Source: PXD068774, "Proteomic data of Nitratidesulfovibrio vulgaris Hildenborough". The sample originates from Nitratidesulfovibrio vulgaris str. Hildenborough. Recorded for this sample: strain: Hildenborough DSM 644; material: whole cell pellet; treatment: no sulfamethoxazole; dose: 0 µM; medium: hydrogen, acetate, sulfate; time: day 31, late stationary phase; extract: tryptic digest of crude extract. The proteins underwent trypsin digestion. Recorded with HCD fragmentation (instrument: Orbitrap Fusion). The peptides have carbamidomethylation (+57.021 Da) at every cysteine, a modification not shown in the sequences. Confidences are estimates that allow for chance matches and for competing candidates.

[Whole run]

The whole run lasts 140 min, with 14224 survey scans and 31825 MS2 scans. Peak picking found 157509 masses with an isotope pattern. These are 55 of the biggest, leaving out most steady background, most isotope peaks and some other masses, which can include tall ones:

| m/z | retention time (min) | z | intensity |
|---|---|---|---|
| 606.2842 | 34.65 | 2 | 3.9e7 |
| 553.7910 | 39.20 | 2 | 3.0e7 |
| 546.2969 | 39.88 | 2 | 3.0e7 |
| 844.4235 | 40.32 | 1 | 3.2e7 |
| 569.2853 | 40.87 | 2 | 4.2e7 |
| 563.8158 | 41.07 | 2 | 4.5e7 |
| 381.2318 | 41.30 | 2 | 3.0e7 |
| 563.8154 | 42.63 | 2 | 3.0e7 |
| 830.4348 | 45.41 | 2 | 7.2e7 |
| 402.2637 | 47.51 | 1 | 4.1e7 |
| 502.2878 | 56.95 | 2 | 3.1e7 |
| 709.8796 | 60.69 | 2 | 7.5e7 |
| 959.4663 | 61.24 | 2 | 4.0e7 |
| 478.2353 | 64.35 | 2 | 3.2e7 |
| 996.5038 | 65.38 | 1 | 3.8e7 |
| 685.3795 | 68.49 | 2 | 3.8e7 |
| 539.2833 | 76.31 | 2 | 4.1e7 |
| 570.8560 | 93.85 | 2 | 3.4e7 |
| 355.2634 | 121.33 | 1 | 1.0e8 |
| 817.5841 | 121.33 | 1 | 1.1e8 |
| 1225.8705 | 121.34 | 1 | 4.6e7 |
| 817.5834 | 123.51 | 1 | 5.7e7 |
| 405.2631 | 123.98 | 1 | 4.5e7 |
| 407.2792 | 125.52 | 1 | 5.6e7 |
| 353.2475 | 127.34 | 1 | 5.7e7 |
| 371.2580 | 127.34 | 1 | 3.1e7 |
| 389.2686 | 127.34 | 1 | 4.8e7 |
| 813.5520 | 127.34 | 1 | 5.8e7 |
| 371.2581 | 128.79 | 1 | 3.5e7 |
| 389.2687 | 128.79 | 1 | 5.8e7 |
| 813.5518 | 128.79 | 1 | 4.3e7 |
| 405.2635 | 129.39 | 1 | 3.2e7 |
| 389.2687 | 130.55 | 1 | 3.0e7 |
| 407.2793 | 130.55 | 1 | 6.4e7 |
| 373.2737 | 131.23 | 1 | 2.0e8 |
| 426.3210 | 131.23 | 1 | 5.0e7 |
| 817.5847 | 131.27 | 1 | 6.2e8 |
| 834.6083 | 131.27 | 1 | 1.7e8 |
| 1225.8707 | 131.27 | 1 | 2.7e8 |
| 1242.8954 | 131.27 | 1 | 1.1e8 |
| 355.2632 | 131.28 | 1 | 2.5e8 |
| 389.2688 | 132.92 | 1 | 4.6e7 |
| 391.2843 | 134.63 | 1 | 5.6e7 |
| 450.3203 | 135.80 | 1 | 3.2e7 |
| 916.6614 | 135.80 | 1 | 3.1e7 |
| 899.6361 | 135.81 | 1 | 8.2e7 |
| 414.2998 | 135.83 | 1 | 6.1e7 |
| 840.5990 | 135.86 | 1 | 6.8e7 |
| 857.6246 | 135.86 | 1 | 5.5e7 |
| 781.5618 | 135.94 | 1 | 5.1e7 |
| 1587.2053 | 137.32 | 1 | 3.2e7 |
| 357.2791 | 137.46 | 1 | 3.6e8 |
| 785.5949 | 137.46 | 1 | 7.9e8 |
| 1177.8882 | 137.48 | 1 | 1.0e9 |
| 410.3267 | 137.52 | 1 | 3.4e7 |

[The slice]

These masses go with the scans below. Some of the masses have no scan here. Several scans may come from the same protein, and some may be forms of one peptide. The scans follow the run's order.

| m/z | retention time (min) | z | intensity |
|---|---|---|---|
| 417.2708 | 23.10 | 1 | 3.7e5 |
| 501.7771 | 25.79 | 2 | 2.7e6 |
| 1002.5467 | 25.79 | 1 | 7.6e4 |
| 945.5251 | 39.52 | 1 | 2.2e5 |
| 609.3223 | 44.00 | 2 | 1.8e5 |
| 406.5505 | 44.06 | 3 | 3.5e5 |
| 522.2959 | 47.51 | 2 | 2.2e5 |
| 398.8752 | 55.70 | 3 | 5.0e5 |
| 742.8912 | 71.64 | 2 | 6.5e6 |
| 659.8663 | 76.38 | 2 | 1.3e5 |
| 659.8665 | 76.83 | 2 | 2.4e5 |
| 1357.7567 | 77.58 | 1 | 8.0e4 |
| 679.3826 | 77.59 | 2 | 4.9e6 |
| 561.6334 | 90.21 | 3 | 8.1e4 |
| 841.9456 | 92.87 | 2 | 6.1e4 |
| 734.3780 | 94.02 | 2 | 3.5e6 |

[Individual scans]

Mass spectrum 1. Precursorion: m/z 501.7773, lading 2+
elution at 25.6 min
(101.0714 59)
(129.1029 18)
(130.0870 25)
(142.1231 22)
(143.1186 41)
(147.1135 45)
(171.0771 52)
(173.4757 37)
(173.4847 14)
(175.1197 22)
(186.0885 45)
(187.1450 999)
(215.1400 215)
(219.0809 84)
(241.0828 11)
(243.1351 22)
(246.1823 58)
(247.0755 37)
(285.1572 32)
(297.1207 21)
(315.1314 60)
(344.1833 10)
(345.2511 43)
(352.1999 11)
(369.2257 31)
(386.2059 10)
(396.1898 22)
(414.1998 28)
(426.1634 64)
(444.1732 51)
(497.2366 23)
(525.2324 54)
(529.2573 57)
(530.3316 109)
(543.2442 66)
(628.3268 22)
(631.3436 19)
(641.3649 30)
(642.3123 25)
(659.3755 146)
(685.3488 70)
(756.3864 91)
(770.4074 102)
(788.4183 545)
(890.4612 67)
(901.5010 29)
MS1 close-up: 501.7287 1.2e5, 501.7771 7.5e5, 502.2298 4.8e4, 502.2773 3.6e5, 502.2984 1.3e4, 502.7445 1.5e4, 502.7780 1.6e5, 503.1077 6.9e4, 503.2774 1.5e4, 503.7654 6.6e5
Potential peptides:
- TLEEGQVVK (99%)
Source protein: Small ribosomal subunit protein bS1 (rpsA, Q726F8)
Assignments:
* 101.0714 = imm. Q
* 129.1029 = y1-H2O
* 130.0870 = y1-NH3
* 147.1135 = y1
* 186.0885 = internal GQ
* 187.1450 = a2
* 215.1400 = b2
* 243.1351 = internal LE
* 246.1823 = y2
* 285.1572 = internal GQV
* 297.1207 = internal EGQ-H2O
* 315.1314 = internal EGQ
* 344.1833 = b3
* 345.2511 = y3
* 414.1998 = internal EGQV
* 444.1732 = internal EEGQ
* 530.3316 = y5
* 641.3649 = y6-H2O
* 659.3755 = y6
* 770.4074 = y7-H2O
* 788.4183 = y7
* 901.5010 = y8

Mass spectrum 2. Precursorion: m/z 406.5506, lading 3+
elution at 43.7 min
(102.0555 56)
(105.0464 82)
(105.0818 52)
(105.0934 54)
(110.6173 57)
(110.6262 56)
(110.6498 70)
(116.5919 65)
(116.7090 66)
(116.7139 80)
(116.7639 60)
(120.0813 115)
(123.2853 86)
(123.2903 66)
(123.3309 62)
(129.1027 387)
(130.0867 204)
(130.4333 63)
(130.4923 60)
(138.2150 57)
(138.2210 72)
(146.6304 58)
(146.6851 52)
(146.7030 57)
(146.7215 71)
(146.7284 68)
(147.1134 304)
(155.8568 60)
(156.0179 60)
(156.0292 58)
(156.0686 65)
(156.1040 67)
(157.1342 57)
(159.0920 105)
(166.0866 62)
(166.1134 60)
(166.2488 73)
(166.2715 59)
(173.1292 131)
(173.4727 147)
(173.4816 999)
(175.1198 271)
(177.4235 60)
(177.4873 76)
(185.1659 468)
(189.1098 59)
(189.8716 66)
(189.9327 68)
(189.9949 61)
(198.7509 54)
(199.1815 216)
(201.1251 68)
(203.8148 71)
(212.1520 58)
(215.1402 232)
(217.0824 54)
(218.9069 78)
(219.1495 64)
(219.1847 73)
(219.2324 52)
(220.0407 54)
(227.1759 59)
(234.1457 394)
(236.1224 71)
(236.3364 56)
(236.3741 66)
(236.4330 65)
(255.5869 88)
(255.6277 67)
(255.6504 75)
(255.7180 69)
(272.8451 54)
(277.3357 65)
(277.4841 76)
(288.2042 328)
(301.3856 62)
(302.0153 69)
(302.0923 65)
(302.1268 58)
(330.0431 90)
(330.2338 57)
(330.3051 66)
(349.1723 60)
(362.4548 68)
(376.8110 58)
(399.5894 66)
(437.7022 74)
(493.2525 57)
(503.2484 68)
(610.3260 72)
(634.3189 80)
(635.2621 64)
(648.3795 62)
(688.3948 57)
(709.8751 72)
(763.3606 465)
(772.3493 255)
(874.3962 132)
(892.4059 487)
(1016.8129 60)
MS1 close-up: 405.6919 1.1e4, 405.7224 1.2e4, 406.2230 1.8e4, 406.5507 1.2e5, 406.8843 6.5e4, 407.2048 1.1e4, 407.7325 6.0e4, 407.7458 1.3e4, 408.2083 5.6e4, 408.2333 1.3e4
Potential peptides:
- VLLEEERDSK (99%)
Source protein: Small ribosomal subunit protein bS1 (rpsA, Q726F8)
Assignments:
* 102.0555 = imm. E
* 129.1027 = y1-H2O
* 130.0867 = y1-NH3
* 147.1134 = y1
* 166.0866 = y3-H2O²⁺
* 185.1659 = a2
* 234.1457 = y2
* 349.1723 = y3
* 437.7022 = y7-H2O²⁺
* 503.2484 = y8²⁺
* 634.3189 = y5
* 763.3606 = y6
* 874.3962 = y7-H2O
* 892.4059 = y7

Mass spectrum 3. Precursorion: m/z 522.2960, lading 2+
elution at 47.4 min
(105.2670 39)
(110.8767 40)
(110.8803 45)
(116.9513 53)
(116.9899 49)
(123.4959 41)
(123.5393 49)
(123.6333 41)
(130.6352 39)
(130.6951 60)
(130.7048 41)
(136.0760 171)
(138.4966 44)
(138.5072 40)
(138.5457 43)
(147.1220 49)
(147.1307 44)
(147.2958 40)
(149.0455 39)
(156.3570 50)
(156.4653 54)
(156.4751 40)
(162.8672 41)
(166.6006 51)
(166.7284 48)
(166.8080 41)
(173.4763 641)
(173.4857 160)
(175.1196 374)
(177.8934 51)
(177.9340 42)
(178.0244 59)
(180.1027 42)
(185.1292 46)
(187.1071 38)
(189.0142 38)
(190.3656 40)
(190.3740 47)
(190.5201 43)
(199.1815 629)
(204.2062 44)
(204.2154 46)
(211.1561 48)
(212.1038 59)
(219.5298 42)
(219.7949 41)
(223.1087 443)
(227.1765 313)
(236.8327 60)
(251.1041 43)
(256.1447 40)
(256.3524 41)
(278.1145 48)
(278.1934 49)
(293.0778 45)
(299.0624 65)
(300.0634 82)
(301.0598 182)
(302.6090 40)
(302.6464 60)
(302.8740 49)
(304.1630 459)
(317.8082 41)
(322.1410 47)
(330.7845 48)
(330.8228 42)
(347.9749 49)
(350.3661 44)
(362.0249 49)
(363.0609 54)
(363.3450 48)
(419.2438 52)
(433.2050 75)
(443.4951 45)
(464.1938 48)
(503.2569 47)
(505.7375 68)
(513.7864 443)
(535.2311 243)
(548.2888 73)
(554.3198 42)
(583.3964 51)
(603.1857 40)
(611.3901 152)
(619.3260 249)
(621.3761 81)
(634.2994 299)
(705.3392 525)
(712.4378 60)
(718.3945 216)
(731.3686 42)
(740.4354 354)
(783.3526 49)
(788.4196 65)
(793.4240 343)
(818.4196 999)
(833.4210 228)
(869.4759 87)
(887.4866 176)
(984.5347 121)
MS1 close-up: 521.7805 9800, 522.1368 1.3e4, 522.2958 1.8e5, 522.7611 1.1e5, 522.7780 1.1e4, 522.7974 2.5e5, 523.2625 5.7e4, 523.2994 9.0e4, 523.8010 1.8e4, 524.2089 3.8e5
Potential peptides:
- RVLLEEER (98%)
Source protein: Small ribosomal subunit protein bS1 (rpsA, Q726F8)
Assignments:
* 175.1196 = y1
* 304.1630 = y2
* 433.2050 = y3
* 513.7864 = precursor-NH3²⁺
* 583.3964 = a5
* 611.3901 = b5
* 712.4378 = a6
* 740.4354 = b6
* 788.4196 = y6
* 869.4759 = b7
* 887.4866 = y7
Probable second peptide in the scan: NPDVAELMR [z=2] - b2 212.1038, y3 419.2438, y4 548.2888, y5 619.3260, y6 718.3945, y7 833.4210

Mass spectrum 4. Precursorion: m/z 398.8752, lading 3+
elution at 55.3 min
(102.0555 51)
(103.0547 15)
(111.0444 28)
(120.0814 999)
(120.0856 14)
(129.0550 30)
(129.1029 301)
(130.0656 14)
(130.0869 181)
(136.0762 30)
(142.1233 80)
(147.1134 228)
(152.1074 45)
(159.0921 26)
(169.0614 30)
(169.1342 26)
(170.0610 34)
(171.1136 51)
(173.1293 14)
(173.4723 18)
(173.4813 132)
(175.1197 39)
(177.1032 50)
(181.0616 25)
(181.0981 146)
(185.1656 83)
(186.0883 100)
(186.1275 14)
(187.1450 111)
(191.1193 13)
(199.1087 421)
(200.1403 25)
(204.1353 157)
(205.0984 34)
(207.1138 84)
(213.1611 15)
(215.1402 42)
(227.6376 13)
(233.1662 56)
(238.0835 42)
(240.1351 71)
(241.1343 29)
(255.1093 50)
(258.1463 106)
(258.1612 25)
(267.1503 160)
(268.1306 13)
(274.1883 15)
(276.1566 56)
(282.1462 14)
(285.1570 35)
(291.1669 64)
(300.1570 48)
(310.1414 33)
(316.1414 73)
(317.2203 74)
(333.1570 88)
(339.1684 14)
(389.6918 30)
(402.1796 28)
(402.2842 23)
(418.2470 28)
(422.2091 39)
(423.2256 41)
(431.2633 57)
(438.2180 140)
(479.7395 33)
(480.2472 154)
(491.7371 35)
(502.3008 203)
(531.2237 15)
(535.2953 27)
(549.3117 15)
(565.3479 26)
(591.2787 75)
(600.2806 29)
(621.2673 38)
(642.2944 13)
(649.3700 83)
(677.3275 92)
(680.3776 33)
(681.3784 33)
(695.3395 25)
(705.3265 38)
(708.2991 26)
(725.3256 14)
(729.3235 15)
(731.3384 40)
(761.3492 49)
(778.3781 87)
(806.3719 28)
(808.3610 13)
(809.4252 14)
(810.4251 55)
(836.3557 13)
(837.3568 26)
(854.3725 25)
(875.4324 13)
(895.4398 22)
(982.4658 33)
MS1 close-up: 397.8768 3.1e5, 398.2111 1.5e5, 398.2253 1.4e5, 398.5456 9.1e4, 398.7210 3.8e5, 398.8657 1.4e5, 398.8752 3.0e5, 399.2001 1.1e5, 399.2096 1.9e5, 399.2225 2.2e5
Potential peptides:
- VLSFDRDSQK (90%)
Source protein: Small ribosomal subunit protein bS1 (rpsA, Q726F8)
Assignments:
* 120.0814 = imm. F
* 129.1029 = y1-H2O
* 130.0869 = y1-NH3
* 147.1134 = y1
* 185.1656 = a2
* 213.1611 = b2
* 258.1463 = y2-NH3
* 491.7371 = y8²⁺
* 731.3384 = y6-NH3
* 895.4398 = y7
* 982.4658 = y8
Probable second peptide in the scan: FFANIGK [z=2] - y2 204.1353, y3 317.2203, y4 431.2633, y5 502.3008, y6 649.3700

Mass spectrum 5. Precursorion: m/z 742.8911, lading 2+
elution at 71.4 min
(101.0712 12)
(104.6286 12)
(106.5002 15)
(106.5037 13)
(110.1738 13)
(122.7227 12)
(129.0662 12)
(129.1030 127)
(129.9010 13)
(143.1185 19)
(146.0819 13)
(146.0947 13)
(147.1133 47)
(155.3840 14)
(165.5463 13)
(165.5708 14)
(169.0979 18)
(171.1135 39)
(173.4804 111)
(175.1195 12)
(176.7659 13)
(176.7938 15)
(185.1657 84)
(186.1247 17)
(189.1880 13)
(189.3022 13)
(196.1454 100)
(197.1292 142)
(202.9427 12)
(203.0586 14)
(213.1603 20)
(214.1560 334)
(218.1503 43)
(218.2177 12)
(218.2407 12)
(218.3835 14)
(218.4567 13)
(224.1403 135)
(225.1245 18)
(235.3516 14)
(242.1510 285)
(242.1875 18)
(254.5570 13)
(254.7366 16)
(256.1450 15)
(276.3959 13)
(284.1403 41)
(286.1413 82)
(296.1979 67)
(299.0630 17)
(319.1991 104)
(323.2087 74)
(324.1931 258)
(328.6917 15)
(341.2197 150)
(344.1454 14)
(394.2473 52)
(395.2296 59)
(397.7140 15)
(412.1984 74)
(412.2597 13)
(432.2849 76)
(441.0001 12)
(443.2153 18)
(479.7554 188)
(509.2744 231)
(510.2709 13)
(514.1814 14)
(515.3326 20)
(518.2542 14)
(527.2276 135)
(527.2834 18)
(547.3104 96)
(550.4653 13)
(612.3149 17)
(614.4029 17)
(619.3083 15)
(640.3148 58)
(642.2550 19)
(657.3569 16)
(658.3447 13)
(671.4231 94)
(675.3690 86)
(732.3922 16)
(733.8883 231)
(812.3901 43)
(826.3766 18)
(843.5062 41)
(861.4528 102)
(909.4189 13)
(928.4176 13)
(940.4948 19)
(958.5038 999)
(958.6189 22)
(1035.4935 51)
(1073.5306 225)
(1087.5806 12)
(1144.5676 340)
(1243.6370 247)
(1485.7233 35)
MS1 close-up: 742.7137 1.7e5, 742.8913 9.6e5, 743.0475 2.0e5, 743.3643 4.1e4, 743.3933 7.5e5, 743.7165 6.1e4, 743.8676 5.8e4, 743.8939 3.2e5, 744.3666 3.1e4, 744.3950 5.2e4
Potential peptides:
- QLVADPWQDITAK (99%)
Source protein: Small ribosomal subunit protein bS1 (rpsA, Q726F8)
Assignments:
* 101.0712 = a1
* 129.1030 = y1-H2O
* 143.1185 = internal VA-CO
* 147.1133 = y1
* 171.1135 = internal VA
* 185.1657 = internal LV-CO
* 213.1603 = internal LV
* 214.1560 = a2
* 218.1503 = y2
* 224.1403 = b2-H2O
* 225.1245 = b2-NH3
* 242.1510 = b2
* 256.1450 = internal PW-CO
* 284.1403 = internal PW
* 286.1413 = internal VAD
* 319.1991 = y3
* 323.2087 = b3-H2O
* 324.1931 = b3-NH3
* 341.2197 = b3
* 394.2473 = b4-H2O
* 395.2296 = b4-NH3
* 412.1984 = internal PWQ
* 412.2597 = b4
* 432.2849 = y4
* 479.7554 = y8²⁺
* 509.2744 = b5-H2O
* 527.2276 = internal DPWQ
* 527.2834 = b5
* 547.3104 = y5
* 640.3148 = internal PWQDI
* 657.3569 = y6-H2O
* 658.3447 = y6-NH3
* 675.3690 = y6
* 733.8883 = precursor-H2O²⁺
* 861.4528 = y7
* 940.4948 = y8-H2O
* 958.5038 = y8
* 1035.4935 = b9-H2O
* 1073.5306 = y9
* 1144.5676 = y10
* 1243.6370 = y11

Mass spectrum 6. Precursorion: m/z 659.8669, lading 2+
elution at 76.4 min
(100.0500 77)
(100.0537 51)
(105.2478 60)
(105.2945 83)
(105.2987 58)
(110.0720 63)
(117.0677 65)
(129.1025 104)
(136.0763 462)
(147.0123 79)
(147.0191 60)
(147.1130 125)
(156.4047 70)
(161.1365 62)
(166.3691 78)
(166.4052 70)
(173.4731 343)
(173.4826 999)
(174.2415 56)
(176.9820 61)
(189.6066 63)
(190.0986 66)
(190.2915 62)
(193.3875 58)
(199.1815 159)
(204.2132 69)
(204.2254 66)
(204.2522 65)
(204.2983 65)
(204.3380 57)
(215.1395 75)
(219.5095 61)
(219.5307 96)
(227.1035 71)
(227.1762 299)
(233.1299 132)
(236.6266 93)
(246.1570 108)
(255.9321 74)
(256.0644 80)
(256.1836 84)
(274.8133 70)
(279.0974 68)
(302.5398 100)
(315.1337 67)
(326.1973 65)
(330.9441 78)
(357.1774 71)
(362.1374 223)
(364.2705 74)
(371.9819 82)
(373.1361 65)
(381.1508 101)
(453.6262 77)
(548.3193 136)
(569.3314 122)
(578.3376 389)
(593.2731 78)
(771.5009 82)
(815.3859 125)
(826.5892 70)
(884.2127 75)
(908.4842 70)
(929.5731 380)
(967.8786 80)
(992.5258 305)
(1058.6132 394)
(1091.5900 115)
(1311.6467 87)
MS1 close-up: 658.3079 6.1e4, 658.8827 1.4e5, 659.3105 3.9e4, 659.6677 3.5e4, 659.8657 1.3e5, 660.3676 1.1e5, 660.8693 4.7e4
Potential peptides:
- YPEGTILEGVIK (90%)
Source protein: Small ribosomal subunit protein bS1 (rpsA, Q726F8)
Assignments:
* 129.1025 = y1-H2O
* 136.0763 = imm. Y
* 147.1130 = y1
* 233.1299 = a2
* 569.3314 = y11-H2O²⁺
* 578.3376 = y11²⁺
* 771.5009 = y7
* 929.5731 = y9
* 1058.6132 = y10

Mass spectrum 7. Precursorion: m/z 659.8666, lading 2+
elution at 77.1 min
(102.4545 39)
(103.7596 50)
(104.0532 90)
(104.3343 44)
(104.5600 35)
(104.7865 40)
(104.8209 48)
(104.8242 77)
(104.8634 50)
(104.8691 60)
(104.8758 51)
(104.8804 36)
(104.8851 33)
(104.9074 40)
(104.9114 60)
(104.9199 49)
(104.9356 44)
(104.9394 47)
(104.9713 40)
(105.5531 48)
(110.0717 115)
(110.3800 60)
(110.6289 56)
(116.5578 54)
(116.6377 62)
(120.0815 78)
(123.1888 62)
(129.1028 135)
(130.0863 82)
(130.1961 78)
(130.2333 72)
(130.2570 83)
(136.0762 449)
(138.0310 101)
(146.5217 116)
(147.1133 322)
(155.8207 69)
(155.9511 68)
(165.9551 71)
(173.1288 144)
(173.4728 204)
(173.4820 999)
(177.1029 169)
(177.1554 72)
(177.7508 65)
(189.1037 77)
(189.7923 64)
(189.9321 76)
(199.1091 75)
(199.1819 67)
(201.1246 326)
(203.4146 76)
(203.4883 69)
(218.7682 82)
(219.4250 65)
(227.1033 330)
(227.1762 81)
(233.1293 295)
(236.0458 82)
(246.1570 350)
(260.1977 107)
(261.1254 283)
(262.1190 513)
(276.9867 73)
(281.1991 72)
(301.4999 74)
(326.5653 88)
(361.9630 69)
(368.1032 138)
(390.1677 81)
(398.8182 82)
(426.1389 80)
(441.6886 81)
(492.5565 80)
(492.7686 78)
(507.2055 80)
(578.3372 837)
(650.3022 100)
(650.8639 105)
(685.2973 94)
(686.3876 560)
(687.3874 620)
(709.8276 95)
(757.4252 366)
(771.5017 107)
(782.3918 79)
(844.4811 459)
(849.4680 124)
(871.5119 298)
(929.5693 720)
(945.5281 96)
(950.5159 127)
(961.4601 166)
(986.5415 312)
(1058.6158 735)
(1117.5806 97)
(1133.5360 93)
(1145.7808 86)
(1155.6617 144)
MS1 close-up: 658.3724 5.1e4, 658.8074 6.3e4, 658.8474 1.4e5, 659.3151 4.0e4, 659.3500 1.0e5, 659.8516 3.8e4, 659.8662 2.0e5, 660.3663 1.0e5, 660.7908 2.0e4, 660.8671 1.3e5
Same precursor as scan 6. Shared peaks include that scan's y1, y7, y9, y10 and y11²⁺.
Potential peptides:
- YPEGTILEGVIK (99%)
Source protein: Small ribosomal subunit protein bS1 (rpsA, Q726F8)
Assignments:
* 129.1028 = y1-H2O
* 130.0863 = y1-NH3
* 136.0762 = imm. Y
* 147.1133 = y1
* 233.1293 = a2
* 260.1977 = y2
* 261.1254 = b2
* 390.1677 = b3
* 578.3372 = y11²⁺
* 650.8639 = precursor-H2O²⁺
* 771.5017 = y7
* 929.5693 = y9
* 1058.6158 = y10
* 1155.6617 = y11

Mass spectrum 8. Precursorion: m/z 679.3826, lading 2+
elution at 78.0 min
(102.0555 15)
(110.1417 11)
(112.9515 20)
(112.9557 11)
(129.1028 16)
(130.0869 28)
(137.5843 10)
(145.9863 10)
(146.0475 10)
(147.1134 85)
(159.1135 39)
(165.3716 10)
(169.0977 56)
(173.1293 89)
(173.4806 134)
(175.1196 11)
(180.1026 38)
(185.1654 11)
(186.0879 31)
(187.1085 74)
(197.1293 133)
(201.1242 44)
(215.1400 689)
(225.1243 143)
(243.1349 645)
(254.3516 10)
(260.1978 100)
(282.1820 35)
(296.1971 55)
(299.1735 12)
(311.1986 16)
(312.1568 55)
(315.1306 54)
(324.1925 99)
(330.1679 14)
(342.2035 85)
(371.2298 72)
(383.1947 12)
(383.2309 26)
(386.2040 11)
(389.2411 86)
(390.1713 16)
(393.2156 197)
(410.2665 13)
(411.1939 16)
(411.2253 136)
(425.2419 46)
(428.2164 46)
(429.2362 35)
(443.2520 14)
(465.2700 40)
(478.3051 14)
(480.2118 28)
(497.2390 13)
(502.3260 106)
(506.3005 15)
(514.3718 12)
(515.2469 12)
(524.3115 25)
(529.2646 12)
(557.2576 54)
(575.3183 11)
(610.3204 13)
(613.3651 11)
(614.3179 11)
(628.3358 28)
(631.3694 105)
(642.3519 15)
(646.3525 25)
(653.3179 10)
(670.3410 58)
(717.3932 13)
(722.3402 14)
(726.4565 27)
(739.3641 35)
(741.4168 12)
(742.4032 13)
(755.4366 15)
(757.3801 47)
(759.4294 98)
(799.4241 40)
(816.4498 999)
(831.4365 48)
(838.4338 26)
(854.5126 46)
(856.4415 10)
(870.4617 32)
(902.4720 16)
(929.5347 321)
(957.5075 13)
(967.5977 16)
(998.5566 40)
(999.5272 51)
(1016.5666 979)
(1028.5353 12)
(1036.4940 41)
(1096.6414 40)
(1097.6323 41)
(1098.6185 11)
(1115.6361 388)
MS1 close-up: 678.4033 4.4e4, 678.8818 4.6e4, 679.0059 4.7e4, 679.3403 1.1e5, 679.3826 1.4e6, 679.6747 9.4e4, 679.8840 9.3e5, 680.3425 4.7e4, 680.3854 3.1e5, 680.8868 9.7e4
Potential peptides:
- ELVSLGQELELK (99%)
Source protein: Small ribosomal subunit protein bS1 (rpsA, Q726F8)
Assignments:
* 102.0555 = a1
* 129.1028 = y1-H2O
* 130.0869 = y1-NH3
* 147.1134 = y1
* 159.1135 = internal VS-CO
* 169.0977 = internal VS-H2O
* 173.1293 = internal SL-CO
* 186.0879 = internal GQ
* 187.1085 = internal VS
* 201.1242 = internal SL
* 215.1400 = a2
* 225.1243 = b2-H2O
* 243.1349 = b2
* 260.1978 = y2
* 299.1735 = internal LGQ
* 315.1306 = internal GQE
* 324.1925 = b3-H2O
* 342.2035 = b3
* 371.2298 = y3-H2O
* 386.2040 = internal SLGQ
* 389.2411 = y3
* 411.2253 = b4-H2O
* 428.2164 = internal LGQE
* 429.2362 = b4
* 465.2700 = y8²⁺
* 502.3260 = y4
* 524.3115 = b5-H2O
* 631.3694 = y5
* 741.4168 = y6-H2O
* 742.4032 = y6-NH3
* 759.4294 = y6
* 799.4241 = y7-NH3
* 816.4498 = y7
* 838.4338 = b8-H2O
* 856.4415 = b8
* 929.5347 = y8
* 998.5566 = y9-H2O
* 1016.5666 = y9
* 1097.6323 = y10-H2O
* 1098.6185 = y10-NH3
* 1115.6361 = y10

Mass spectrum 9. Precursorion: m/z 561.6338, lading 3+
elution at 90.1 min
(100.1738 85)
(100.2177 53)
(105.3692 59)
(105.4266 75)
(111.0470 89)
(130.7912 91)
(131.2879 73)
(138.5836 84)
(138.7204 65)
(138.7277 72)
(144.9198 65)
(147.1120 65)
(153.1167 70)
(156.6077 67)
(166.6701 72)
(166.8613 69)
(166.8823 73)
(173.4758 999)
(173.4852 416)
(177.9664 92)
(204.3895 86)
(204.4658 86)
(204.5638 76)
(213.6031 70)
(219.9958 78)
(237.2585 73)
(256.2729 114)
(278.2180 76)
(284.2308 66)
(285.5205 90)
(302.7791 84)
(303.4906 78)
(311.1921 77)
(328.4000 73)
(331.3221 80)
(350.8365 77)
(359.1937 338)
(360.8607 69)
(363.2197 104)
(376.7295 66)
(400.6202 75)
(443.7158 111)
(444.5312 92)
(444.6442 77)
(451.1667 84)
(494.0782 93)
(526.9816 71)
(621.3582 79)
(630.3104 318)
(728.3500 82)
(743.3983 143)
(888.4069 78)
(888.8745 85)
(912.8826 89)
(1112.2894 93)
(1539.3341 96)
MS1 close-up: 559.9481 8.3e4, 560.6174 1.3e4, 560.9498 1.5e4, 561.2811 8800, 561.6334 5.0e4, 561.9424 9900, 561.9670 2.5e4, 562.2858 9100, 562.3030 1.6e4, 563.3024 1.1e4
Potential peptides:
- VGDEVEVVILGVDPDK (90%)
Source protein: Small ribosomal subunit protein bS1 (rpsA, Q726F8)
Assignments:
* 147.1120 = y1
* 359.1937 = y3
* 630.3104 = y6
* 728.3500 = b7
* 743.3983 = y7

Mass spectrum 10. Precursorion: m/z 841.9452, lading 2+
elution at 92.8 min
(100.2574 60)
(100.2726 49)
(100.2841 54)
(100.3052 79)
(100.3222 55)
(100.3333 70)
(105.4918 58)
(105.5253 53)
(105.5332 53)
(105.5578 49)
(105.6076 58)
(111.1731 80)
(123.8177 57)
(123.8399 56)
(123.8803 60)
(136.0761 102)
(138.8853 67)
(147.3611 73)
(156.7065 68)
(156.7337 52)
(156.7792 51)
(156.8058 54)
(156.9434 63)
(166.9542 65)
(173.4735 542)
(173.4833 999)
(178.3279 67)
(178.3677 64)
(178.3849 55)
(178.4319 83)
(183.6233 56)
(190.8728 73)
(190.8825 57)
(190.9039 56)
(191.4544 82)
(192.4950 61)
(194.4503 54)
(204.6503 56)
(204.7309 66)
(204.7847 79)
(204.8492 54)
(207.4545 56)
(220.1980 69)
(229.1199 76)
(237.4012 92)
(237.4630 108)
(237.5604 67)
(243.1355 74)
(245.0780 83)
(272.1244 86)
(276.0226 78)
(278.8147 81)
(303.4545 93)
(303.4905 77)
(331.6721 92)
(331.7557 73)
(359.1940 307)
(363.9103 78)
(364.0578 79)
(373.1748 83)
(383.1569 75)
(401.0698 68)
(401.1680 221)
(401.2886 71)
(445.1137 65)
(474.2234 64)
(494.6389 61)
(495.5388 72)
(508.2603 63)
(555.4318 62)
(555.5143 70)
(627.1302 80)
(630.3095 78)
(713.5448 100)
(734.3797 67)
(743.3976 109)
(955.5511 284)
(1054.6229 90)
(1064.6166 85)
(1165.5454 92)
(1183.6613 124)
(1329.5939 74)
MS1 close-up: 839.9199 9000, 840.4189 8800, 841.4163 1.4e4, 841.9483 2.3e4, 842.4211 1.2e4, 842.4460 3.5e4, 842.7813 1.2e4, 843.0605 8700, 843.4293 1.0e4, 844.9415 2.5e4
The same neutral mass as scan 9, in a different charge state, but 3 min later. The peaks in common include that scan's y3, y6 and y7.
Potential peptides:
- VGDEVEVVILGVDPDK (99%)
Source protein: Small ribosomal subunit protein bS1 (rpsA, Q726F8)
Assignments:
* 272.1244 = b3
* 359.1940 = y3
* 373.1748 = a4
* 383.1569 = b4-H2O
* 401.1680 = b4
* 474.2234 = y4
* 630.3095 = y6
* 743.3976 = y7
* 955.5511 = y9
* 1054.6229 = y10
* 1183.6613 = y11

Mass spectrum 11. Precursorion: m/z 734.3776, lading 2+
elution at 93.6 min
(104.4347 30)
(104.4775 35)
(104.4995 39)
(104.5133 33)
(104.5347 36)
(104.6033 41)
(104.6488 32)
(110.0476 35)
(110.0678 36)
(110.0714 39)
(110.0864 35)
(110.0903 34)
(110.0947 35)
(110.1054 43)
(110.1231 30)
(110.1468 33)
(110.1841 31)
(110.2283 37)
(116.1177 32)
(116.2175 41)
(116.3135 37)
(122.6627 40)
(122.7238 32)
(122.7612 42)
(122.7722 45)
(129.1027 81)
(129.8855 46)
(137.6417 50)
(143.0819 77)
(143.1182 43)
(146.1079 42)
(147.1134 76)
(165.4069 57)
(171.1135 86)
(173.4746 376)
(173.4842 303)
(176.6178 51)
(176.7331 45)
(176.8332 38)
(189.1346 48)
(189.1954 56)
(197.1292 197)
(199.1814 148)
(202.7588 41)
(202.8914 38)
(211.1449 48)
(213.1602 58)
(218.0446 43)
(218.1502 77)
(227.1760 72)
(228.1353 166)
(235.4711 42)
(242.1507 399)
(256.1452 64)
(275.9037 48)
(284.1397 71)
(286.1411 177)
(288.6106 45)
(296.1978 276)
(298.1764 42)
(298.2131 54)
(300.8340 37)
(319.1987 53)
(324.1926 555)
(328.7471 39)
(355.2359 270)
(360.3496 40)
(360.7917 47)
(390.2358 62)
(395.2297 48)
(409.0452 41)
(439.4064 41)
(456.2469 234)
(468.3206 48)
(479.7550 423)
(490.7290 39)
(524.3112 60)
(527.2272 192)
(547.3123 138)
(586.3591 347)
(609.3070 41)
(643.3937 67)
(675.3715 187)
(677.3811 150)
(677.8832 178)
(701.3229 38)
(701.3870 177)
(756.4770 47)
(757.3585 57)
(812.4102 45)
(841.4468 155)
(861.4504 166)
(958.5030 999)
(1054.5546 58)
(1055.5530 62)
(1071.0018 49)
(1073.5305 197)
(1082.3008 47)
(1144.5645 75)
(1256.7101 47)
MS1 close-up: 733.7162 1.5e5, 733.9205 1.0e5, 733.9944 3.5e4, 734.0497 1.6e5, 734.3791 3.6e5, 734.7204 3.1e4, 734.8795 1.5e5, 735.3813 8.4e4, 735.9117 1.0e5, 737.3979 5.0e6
Against scan 5, this peptide measures about 17.03 Da lighter. Shared peaks include that scan's y3, y5, y6, y7, y8, y8²⁺, y9 and y10. Shifted by that mass: that scan's b3 to 324.1926, b4 to 395.2297.
Potential peptides:
- [Gln->pyro-Glu]-QLVADPWQDITAK (99%)
Source protein: Small ribosomal subunit protein bS1 (rpsA, Q726F8)
Assignments:
* 129.1027 = y1-H2O
* 147.1134 = y1
* 197.1292 = a2
* 218.1502 = y2
* 286.1411 = internal VAD
* 296.1978 = a3
* 319.1987 = y3
* 324.1926 = b3
* 395.2297 = b4
* 479.7550 = y8²⁺
* 527.2272 = internal DPWQ
* 547.3123 = y5
* 675.3715 = y6
* 861.4504 = y7
* 958.5030 = y8
* 1073.5305 = y9
* 1144.5645 = y10

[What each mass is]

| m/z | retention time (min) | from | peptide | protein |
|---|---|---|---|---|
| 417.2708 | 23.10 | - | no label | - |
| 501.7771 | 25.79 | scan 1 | TLEEGQVVK | rpsA |
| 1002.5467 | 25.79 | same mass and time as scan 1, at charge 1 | TLEEGQVVK | rpsA |
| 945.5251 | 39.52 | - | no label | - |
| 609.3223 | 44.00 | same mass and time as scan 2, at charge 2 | VLLEEERDSK | rpsA |
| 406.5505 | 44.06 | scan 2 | VLLEEERDSK | rpsA |
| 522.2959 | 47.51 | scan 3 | RVLLEEER | rpsA |
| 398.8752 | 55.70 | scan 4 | VLSFDRDSQK | rpsA |
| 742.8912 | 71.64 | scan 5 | QLVADPWQDITAK | rpsA |
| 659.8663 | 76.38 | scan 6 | YPEGTILEGVIK | rpsA |
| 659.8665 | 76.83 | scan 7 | YPEGTILEGVIK | rpsA |
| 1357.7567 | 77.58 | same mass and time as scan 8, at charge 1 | ELVSLGQELELK | rpsA |
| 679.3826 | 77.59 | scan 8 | ELVSLGQELELK | rpsA |
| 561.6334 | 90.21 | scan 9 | VGDEVEVVILGVDPDK | rpsA |
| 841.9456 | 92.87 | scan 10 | VGDEVEVVILGVDPDK | rpsA |
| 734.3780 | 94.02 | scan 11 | [Gln->pyro-Glu]-QLVADPWQDITAK | rpsA |

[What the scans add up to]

- Scans 1, 2, 3, 4, 5, 6, 7, 8, 9, 10 and 11: 8 peptides of Small ribosomal subunit protein bS1 (rpsA, Q726F8). These scans cover residues 187-197, 204-212, 249-270, 277-289, 340-355 and 377-388 of its 577 residues.